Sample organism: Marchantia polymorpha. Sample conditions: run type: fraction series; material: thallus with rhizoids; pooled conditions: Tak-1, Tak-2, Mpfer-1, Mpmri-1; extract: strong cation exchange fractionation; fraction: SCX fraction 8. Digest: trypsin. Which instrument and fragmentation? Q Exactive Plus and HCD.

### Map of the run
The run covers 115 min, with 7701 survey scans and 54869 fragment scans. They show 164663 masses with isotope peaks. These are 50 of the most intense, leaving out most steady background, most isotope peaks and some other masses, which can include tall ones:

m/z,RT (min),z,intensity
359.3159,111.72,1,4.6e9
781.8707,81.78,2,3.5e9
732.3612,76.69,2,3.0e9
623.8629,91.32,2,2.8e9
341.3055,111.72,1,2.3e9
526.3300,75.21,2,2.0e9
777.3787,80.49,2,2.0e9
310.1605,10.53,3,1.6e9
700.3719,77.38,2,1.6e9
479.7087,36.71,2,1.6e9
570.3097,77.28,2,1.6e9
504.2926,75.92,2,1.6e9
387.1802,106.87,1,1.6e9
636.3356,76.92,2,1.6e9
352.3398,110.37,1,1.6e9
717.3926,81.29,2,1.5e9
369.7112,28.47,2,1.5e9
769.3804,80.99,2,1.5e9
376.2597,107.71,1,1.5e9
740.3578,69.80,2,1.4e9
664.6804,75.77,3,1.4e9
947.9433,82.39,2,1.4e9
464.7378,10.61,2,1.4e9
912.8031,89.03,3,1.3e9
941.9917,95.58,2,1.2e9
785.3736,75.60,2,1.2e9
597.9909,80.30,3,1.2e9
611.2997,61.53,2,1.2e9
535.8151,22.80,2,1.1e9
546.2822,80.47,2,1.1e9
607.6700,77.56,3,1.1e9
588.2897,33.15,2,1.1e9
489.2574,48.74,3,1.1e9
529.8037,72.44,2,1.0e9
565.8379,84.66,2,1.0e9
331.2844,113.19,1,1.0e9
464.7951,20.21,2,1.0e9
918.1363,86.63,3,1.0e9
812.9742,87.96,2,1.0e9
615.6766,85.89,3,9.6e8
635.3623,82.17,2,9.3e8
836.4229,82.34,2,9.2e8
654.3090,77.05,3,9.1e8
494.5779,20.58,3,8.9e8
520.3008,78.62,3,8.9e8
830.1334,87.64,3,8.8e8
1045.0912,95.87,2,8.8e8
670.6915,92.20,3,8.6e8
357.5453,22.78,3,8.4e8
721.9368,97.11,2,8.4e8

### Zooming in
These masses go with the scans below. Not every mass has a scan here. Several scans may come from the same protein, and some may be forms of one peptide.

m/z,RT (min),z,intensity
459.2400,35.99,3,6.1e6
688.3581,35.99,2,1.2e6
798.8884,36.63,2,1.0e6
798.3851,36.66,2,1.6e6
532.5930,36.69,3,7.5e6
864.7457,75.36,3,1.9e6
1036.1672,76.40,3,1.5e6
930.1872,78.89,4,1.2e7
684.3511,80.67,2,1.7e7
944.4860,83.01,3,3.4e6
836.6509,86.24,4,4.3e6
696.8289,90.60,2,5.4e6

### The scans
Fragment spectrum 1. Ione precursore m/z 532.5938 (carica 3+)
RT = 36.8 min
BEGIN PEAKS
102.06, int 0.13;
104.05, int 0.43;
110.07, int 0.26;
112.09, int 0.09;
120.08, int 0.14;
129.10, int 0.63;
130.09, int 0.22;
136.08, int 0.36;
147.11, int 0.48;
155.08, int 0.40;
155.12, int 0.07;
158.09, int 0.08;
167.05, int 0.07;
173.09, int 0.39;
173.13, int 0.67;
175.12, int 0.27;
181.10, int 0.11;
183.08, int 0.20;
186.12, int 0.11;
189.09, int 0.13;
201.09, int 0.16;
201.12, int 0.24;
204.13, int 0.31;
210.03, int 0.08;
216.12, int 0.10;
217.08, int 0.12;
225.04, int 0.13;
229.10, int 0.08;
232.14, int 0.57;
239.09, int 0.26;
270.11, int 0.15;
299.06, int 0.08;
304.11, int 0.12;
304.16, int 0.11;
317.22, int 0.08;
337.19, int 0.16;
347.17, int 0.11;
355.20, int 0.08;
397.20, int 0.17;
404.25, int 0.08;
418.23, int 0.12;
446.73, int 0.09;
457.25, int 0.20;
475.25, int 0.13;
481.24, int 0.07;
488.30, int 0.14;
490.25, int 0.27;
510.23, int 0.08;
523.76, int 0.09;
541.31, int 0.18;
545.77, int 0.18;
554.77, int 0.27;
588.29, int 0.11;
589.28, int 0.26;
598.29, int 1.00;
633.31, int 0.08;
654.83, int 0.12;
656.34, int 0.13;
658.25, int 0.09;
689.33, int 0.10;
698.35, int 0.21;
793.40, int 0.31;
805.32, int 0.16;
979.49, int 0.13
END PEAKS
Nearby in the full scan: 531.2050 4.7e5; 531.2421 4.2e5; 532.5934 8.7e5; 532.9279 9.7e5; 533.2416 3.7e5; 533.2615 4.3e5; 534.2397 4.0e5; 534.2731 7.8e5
Assigned peaks: y11++ 598.29, SL-CO internal 173.13, y1-H2O 129.10, y1 147.11, a2 173.09, y2 204.13, y7 793.40, y9++ 490.25, y10++ 554.77, y11-H2O++ 589.28, imm(H) 110.07, SL internal 201.12, y1-NH3 130.09, y13++ 698.35, b2-H2O 183.08, y5 541.31, y10-H2O++ 545.77, y7++ 397.20, b2 201.09, b3-H2O 270.11, y6 656.34, y9 979.49, a1 102.06, SE-CO internal 189.09, y12++ 654.83, SE internal 217.08, SES internal 304.11, y2-H2O 186.12, y13-H2O++ 689.33, y8++ 446.73, y4 404.25, y3 317.22, y9-H2O++ 481.24
Top candidate: EASLSESVHDHSLGK
Est. probability: 0.99
Lower-ranked matches: n/a
Protein: RAF-like serine/threonine-protein kinase PRAF (PRAF, A0A2R6XIK6)

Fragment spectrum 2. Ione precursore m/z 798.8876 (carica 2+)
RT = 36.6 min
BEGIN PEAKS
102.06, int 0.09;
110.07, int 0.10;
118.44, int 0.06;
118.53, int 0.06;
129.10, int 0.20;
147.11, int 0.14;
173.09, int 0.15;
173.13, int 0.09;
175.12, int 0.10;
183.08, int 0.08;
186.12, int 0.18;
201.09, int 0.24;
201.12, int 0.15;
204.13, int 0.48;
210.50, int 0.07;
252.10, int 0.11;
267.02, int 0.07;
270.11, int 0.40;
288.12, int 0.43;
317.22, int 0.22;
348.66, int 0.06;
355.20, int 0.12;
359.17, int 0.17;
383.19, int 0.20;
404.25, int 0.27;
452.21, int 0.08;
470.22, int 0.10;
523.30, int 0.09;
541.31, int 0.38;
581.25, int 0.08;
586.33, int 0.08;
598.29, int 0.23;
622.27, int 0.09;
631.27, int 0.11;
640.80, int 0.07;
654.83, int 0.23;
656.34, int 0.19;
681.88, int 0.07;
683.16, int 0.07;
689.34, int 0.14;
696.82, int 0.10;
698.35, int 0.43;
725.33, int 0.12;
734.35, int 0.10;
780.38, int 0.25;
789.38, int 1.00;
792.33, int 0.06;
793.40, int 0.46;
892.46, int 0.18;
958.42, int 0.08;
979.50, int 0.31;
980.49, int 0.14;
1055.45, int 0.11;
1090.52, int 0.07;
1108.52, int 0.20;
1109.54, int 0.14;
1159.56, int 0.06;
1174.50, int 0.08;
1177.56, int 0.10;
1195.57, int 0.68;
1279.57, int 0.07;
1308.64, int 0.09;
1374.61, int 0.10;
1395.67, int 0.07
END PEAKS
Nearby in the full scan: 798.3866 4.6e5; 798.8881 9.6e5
Assigned peaks: parent-H2O++ 789.38, y11 1195.57, y2 204.13, y7 793.40, y13++ 698.35, b3 288.12, b3-H2O 270.11, y5 541.31, y9 979.50, y4 404.25, b2 201.09, y12++ 654.83, y11++ 598.29, y3 317.22, y10 1108.52, b4-H2O 383.19, y1-H2O 129.10, y6 656.34, y2-H2O 186.12, y8 892.46, a2 173.09, SL internal 201.12, y13-H2O++ 689.34, y1 147.11, b14++ 725.33, b12-H2O++ 631.27, b13-H2O 1374.61, y11-H2O 1177.56, b5-H2O 470.22, b13++ 696.82, imm(H) 110.07, SL-CO internal 173.13, a1 102.06, y12 1308.64, y5-H2O 523.30, b2-H2O 183.08, b11-H2O 1174.50, b12 1279.57, y10-H2O 1090.52, y13 1395.67
Top candidate: EASLSESVHDHSLGK via the M+1 peak
Est. probability: 0.99
Lower-ranked matches: n/a
Protein: RAF-like serine/threonine-protein kinase PRAF (PRAF, A0A2R6XIK6)

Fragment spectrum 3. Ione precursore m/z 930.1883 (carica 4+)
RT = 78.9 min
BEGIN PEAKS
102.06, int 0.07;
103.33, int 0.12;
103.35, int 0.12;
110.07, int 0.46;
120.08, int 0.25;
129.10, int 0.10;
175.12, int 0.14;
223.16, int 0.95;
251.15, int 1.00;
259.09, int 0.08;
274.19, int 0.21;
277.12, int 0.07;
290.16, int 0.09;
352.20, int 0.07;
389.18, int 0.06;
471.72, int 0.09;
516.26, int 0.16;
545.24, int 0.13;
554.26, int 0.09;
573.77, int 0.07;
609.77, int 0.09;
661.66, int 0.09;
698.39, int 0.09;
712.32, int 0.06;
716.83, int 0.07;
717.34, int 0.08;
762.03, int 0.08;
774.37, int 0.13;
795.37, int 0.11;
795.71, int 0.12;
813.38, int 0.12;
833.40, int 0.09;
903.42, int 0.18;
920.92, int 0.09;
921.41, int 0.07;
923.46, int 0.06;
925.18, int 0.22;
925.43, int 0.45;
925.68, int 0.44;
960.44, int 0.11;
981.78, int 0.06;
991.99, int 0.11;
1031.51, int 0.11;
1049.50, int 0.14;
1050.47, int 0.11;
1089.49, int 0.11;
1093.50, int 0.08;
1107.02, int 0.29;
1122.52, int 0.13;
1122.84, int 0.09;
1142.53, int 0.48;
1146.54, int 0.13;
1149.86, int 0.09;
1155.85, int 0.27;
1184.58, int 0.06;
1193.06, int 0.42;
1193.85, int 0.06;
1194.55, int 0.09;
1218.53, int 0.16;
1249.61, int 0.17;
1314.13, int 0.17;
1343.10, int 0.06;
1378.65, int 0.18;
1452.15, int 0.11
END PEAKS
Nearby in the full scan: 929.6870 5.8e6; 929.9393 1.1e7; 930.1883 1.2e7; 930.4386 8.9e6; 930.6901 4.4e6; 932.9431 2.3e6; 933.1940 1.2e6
Assigned peaks: b2 251.15, a2 223.16, y20++ 1142.53, imm(H) 110.07, parent-NH3++++ 925.43, parent-NH3++++ iso1 925.68, y21++ 1193.06, y19++ 1107.02, y31+++ 1155.85, imm(F) 120.08, parent-H2O++++ 925.18, y2 274.19, y7 903.42, y24++ 1378.65, y22++ 1249.61, y23++ 1314.13, y8++ 516.26, b11 1218.53, y1 175.12, y18++ 1049.50, y9 1146.54, b10++ 545.24, y6 774.37, b8 813.38, y21+++ 795.71, b10 1089.49, b8-H2O 795.37, y17++ 991.99, y25++ 1452.15, y8 1031.51, b9 960.44, b5 554.26, b11++ 609.77, b9-H2O++ 471.72, y22+++ 833.40, y17+++ 661.66, y12++ 717.34, EE internal 259.09, y20+++ 762.03, y9++ 573.77, FE internal 277.12, imm(E) 102.06, b3 352.20, b13++ 716.83, b25++ 1343.10, y16++ 923.46, b7 712.32
Top candidate: HITSDGTTFEELTADDHEVLASTVDKENQEEVR via the M+2 peak
Est. probability: 0.99
Lower-ranked matches: n/a
Protein: RAF-like serine/threonine-protein kinase PRAF (PRAF, A0A2R6XIK6)

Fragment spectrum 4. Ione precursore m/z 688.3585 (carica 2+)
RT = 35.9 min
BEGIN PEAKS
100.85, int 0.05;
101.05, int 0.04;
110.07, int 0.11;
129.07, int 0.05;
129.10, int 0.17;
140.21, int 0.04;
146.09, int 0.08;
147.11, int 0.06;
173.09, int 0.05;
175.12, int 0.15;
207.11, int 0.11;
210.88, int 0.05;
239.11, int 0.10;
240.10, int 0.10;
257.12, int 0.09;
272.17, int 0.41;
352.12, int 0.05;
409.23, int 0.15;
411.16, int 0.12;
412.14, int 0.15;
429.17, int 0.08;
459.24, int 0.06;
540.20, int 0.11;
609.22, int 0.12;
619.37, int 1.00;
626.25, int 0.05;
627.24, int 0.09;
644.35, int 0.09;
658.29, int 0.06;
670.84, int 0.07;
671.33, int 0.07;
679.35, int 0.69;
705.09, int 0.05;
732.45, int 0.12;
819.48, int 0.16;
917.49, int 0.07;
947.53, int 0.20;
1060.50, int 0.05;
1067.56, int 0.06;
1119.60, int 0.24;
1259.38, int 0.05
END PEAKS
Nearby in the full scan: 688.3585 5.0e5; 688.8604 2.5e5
Assigned peaks: y5 619.37, parent-H2O++ 679.35, y2 272.17, y8 947.53, y7 819.48, y1 175.12, y3 409.23, b4-NH3 412.14, b4-H2O 411.16, y6 732.45, imm(H) 110.07, b5-NH3 540.20, b2-NH3 240.10, b2-H2O 239.11, b6-NH3 627.24, b2 257.12, b4 429.17, b6-H2O 626.25
Top candidate: QQGDQSIPIHPR
Est. probability: 0.99
Lower-ranked matches: n/a
Protein: RAF-like serine/threonine-protein kinase PRAF (PRAF, A0A2R6XIK6)

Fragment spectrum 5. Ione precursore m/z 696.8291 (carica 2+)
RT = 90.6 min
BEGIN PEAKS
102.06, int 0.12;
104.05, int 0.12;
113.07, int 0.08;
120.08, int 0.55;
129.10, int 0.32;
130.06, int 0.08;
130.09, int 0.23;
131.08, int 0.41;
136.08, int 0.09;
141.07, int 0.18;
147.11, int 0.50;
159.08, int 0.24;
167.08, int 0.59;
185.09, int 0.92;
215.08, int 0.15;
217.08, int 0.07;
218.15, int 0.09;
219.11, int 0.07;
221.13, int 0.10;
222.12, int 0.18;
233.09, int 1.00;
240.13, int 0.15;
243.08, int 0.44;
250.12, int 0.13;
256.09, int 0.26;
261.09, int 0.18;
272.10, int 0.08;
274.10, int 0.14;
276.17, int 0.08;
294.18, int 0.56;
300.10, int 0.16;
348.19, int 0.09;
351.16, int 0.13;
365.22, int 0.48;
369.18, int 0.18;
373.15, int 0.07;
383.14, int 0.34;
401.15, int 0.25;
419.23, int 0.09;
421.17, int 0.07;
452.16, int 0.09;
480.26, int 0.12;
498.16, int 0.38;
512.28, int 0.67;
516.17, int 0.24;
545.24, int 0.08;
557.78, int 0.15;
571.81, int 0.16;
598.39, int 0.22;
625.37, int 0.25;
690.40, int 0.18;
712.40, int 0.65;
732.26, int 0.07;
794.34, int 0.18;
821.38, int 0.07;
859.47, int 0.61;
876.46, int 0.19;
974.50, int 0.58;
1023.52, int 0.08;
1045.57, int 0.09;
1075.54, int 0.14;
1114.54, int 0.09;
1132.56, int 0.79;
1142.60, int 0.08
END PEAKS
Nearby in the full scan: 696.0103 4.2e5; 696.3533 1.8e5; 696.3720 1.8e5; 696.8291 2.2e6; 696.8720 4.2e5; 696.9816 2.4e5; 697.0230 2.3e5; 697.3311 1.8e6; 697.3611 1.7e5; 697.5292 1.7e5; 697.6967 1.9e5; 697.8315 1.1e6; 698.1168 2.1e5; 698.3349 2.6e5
Assigned peaks: a2 233.09, y10 1132.56, y4 512.28, y6 712.40, y7 859.47, y8 974.50, y2 294.18, imm(F) 120.08, y1 147.11, y3 365.22, b2-H2O 243.08, GT-CO internal 131.08, y1-H2O 129.10, GTD-H2O internal 256.09, b4-H2O 401.15, y5 625.37, GT internal 159.08, b5-H2O 516.17, y1-NH3 130.09, GT-H2O internal 141.07, b2 261.09, b3-H2O 300.10, y10-H2O++ 557.78, GTD internal 274.10, y9 1075.54, a1 102.06, imm(M) 104.05, y10-H2O 1114.54, SIFA internal 419.23, y3-NH3 348.19, y2-H2O 276.17, FA internal 219.11, TD internal 217.08, GTDF internal 421.17
Top candidate: EMGTDFSIFAFK
Est. probability: 0.99
Lower-ranked matches: n/a
Protein: Uncharacterized protein (AXG93_4751s1080, A0A176VFI2)

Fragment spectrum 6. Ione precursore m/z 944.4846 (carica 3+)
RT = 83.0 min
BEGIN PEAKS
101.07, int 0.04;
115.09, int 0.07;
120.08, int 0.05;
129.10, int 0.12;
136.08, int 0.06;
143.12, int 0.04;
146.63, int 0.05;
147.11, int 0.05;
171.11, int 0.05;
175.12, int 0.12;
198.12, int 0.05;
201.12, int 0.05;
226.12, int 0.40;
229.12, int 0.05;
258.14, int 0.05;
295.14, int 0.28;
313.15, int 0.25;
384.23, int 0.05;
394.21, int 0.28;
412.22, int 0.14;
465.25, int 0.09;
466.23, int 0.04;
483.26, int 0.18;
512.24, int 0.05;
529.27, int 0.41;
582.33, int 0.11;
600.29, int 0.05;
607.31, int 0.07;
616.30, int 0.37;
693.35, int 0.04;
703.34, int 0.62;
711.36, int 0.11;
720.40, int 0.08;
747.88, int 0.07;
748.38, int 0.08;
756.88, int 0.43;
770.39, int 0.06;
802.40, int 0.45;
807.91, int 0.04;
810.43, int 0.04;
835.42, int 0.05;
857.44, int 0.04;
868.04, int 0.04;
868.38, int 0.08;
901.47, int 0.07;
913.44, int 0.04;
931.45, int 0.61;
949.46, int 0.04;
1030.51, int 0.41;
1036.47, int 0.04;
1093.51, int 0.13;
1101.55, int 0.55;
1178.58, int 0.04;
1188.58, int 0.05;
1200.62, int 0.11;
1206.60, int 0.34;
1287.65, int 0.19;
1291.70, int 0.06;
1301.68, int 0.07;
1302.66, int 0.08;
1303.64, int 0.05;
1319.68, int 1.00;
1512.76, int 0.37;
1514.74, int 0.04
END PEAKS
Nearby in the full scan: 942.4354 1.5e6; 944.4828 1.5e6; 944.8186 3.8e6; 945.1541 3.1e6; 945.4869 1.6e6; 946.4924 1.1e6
Assigned peaks: b12 1319.68, y7 703.34, y9 931.45, y11 1101.55, y8 802.40, y15++ 756.88, y5 529.27, y10 1030.51, PQ internal 226.12, y6 616.30, y15 1512.76, b11 1206.60, PQS-H2O internal 295.14, PQS internal 313.15, y13 1287.65, PQSVA internal 483.26, PQSV internal 412.22, b10 1093.51, y1 175.12, y12 1200.62, PQSVAV internal 582.33, b12-NH3 1302.66, y15-NH3++ 748.38, b6 720.40, y15-H2O++ 747.88, b12-H2O 1301.68, b17++ 901.47, b5 607.31, imm(Y) 136.08, EV internal 229.12, b7 835.42, PQ-CO internal 198.12, b11-H2O 1188.58, GL internal 171.11, y5-NH3 512.24, EV-CO internal 201.12, SGL internal 258.14, y9-H2O 913.44, GL-CO internal 143.12, y9++ 466.23, b16-NH3++ 857.44, b15-NH3++ 807.91, imm(Q) 101.07, b8 949.46
Top candidate: KYSEVLDNSGLIPQSVAVEVSSPGAER
Est. probability: 0.99
Lower-ranked matches: n/a
Protein: Uncharacterized protein (AXG93_4751s1080, A0A176VFI2)

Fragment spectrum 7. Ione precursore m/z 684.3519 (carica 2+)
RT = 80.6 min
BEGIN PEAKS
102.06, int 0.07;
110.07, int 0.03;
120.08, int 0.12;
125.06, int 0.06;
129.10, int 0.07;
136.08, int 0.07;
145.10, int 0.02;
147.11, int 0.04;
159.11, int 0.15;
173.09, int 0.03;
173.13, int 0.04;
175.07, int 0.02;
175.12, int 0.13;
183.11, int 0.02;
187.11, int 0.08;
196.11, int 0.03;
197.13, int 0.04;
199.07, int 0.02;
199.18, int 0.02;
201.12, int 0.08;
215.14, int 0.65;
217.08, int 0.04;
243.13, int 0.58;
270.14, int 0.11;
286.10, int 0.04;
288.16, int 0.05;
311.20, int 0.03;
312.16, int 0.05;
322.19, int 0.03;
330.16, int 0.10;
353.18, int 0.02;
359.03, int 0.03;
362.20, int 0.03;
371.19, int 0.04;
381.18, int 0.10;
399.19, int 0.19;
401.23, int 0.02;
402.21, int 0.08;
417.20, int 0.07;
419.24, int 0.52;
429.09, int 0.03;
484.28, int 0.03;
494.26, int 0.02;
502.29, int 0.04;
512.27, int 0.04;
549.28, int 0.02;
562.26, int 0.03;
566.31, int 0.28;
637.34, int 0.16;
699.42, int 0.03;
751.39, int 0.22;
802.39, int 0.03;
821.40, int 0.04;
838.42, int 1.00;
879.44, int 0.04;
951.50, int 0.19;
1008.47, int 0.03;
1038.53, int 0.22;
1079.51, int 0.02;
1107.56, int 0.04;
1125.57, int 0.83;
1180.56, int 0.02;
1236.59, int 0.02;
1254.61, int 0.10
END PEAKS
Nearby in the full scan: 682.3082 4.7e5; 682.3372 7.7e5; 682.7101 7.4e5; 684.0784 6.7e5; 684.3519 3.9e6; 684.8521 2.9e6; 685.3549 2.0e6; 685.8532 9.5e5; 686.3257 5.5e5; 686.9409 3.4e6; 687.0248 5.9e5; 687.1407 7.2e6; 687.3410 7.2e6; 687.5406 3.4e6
Assigned peaks: y7 838.42, y10 1125.57, a2 215.14, b2 243.13, y3 419.24, y4 566.31, y6 751.39, y9 1038.53, y8 951.50, b4-H2O 399.19, y5 637.34, y1 175.12, imm(F) 120.08, SSI-H2O internal 270.14, b3 330.16, y11 1254.61, y3-NH3 402.21, SI internal 201.12, imm(E) 102.06, b4 417.20, b3-H2O 312.16, SSI internal 288.16, y7-NH3 821.40, ES internal 217.08, SI-CO internal 173.13, y10-H2O 1107.56, b5-H2O 512.27, y2 322.19, b8 802.39, SS internal 175.07, ES-H2O internal 199.07, y11-H2O 1236.59, SI-H2O internal 183.11, y4-NH3 549.28, y3-H2O 401.23
Top candidate: LESSISNAFPFR
Est. probability: 0.99
Lower-ranked matches: n/a
Protein: RAF-like serine/threonine-protein kinase PRAF (PRAF, A0A2R6XIK6)

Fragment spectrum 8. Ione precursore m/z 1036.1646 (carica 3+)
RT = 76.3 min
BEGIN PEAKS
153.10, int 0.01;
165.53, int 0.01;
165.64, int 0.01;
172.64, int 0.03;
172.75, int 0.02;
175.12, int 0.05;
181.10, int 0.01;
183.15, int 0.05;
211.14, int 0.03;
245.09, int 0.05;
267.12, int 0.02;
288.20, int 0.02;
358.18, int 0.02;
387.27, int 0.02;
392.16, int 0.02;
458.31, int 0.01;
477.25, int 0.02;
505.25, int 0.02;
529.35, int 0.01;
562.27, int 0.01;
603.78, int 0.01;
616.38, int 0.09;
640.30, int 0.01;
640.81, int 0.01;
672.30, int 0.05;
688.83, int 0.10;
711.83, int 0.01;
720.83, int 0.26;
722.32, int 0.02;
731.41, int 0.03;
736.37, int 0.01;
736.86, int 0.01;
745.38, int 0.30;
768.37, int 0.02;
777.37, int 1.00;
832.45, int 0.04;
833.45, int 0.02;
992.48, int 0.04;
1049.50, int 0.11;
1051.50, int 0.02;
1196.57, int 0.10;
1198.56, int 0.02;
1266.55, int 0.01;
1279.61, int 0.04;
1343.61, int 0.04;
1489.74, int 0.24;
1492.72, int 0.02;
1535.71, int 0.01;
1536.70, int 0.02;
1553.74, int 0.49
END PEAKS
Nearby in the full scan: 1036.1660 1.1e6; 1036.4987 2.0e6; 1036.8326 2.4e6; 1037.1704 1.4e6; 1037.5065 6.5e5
Assigned peaks: no ion series assigned
Top candidate: none found

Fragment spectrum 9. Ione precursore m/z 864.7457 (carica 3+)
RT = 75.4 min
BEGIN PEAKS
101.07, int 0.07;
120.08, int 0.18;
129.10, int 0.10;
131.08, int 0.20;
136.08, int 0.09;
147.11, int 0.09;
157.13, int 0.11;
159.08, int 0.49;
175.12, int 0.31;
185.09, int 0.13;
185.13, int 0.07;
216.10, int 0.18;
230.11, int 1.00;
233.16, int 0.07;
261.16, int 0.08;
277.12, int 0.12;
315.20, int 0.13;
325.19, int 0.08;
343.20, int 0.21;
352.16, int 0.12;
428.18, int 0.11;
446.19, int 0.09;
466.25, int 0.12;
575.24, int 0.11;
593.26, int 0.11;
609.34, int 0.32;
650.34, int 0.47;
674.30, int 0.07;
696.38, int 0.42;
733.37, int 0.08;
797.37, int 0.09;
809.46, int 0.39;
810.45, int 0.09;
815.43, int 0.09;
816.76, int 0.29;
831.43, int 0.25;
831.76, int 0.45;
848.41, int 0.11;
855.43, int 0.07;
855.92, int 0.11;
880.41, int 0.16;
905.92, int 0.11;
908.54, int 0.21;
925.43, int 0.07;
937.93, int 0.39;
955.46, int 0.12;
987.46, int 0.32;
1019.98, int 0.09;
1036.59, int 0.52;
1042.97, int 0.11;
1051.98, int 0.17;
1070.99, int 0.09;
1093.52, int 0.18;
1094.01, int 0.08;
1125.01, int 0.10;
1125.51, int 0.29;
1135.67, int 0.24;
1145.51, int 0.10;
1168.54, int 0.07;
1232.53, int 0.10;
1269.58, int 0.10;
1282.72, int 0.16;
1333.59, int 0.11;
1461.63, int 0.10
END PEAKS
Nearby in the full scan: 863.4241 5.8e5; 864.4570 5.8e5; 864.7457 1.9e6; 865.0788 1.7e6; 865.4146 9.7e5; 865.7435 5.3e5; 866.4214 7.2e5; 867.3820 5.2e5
Assigned peaks: b3 230.11, b2 159.08, y6 650.34, y17++ 937.93, y18++ 987.46, y1 175.12, y20++ 1125.51, b4 343.20, a2 131.08, imm(F) 120.08, y19++ 1051.98, y16++ 880.41, a4 315.20, PS internal 185.09, FE internal 277.12, y18-CH4SO++ 955.46, y4 466.25, y16-CH4SO++ 848.41, y19-H2O++ 1042.97, AL-CO internal 157.13, y17-CH4SO++ 905.92, y12 1333.59, y11 1232.53, y10 1145.51, imm(Y) 136.08, y7 797.37, y19-CH4SO++ 1019.98, b4-H2O 325.19, LF internal 261.16, y7-CH4SO 733.37, imm(Q) 101.07, LF-CO internal 233.16, AL internal 185.13, y8 925.43
Top candidate: SAALFEVN(deam)GLQQTSGYQM(ox)PSGPHR
Est. probability: 0.98
Lower-ranked matches: n/a
Protein: RAF-like serine/threonine-protein kinase PRAF (PRAF, A0A2R6XIK6)

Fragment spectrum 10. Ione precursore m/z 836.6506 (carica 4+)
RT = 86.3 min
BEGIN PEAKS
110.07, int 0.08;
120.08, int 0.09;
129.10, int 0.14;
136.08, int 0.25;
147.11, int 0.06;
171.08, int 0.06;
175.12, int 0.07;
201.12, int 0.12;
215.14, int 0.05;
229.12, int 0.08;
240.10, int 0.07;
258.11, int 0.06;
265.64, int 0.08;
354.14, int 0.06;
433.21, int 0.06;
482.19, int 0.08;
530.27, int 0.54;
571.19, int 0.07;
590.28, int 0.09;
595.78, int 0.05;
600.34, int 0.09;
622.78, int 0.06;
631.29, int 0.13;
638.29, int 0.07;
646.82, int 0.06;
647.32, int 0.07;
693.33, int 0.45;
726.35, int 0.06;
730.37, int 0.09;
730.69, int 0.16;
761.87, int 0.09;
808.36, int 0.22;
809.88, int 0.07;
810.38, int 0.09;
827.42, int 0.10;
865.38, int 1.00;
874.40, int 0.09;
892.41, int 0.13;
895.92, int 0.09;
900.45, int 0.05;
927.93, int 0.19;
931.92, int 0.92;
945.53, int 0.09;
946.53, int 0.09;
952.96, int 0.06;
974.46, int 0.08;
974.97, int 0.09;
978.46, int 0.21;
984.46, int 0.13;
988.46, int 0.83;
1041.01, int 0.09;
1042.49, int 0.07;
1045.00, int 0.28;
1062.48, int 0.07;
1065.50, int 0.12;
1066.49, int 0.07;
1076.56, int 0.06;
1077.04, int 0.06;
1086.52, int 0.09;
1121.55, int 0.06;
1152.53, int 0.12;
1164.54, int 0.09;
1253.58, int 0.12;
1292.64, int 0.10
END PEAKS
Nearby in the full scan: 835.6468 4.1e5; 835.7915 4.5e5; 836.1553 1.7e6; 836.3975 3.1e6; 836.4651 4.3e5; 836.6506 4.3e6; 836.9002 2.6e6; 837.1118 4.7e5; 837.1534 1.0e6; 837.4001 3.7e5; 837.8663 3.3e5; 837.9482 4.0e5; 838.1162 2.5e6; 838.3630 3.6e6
Assigned peaks: y8 865.38, b17++ 931.92, b18++ 988.46, y5 530.27, y6 693.33, b19++ 1045.00, imm(Y) 136.08, y7 808.36, y9 978.46, b20+++ 730.69, y11 1152.53, y10 1065.50, y12 1253.58, SL internal 201.12, b12 1292.64, b20-H2O++ 1086.52, b15++ iso1 810.38, b11++ 590.28, b16++ 874.40, y5++ 265.64, b4 482.19, DL internal 229.12, imm(H) 110.07, y1 175.12, b15++ 809.88, b6 638.29, b12++ iso1 647.32, PNDED internal 571.19, b10 1042.49, y4 433.21, b12++ 646.82, b3 354.14, LT internal 215.14
Top candidate: DTHQGVYAGLHLPNDEDLLTSSLGDYPSGNR via the M+2 peak
Est. probability: 0.99
Lower-ranked matches: n/a
Protein: RAF-like serine/threonine-protein kinase PRAF (PRAF, A0A2R6XIK6)

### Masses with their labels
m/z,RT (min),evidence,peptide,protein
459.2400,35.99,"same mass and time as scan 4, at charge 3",QQGDQSIPIHPR,PRAF
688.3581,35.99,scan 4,QQGDQSIPIHPR,PRAF
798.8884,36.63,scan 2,EASLSESVHDHSLGK via the M+1 peak,PRAF
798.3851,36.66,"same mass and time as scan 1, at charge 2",EASLSESVHDHSLGK,PRAF
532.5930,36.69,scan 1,EASLSESVHDHSLGK,PRAF
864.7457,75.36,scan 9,SAALFEVN(deam)GLQQTSGYQM(ox)PSGPHR,PRAF
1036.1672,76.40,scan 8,unknown,-
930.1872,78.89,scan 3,HITSDGTTFEELTADDHEVLASTVDKENQEEVR via the M+2 peak,PRAF
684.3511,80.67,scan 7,LESSISNAFPFR,PRAF
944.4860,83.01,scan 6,KYSEVLDNSGLIPQSVAVEVSSPGAER,Uncharacterized protein (A0A176VFI2)
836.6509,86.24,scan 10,DTHQGVYAGLHLPNDEDLLTSSLGDYPSGNR via the M+2 peak,PRAF
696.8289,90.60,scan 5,EMGTDFSIFAFK,Uncharacterized protein (A0A176VFI2)

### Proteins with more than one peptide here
- Scans 1, 2, 3, 4, 7, 9 and 10: 6 peptides of RAF-like serine/threonine-protein kinase PRAF (PRAF, A0A2R6XIK6). These scans cover residues 826-837, 888-918, 923-934, 988-1011, 1261-1275 and 1319-1351 of its 1680 residues.
- Scans 5 and 6: 2 peptides of Uncharacterized protein (AXG93_4751s1080, A0A176VFI2). These scans cover residues 693-704 and 736-762 of its 853 residues.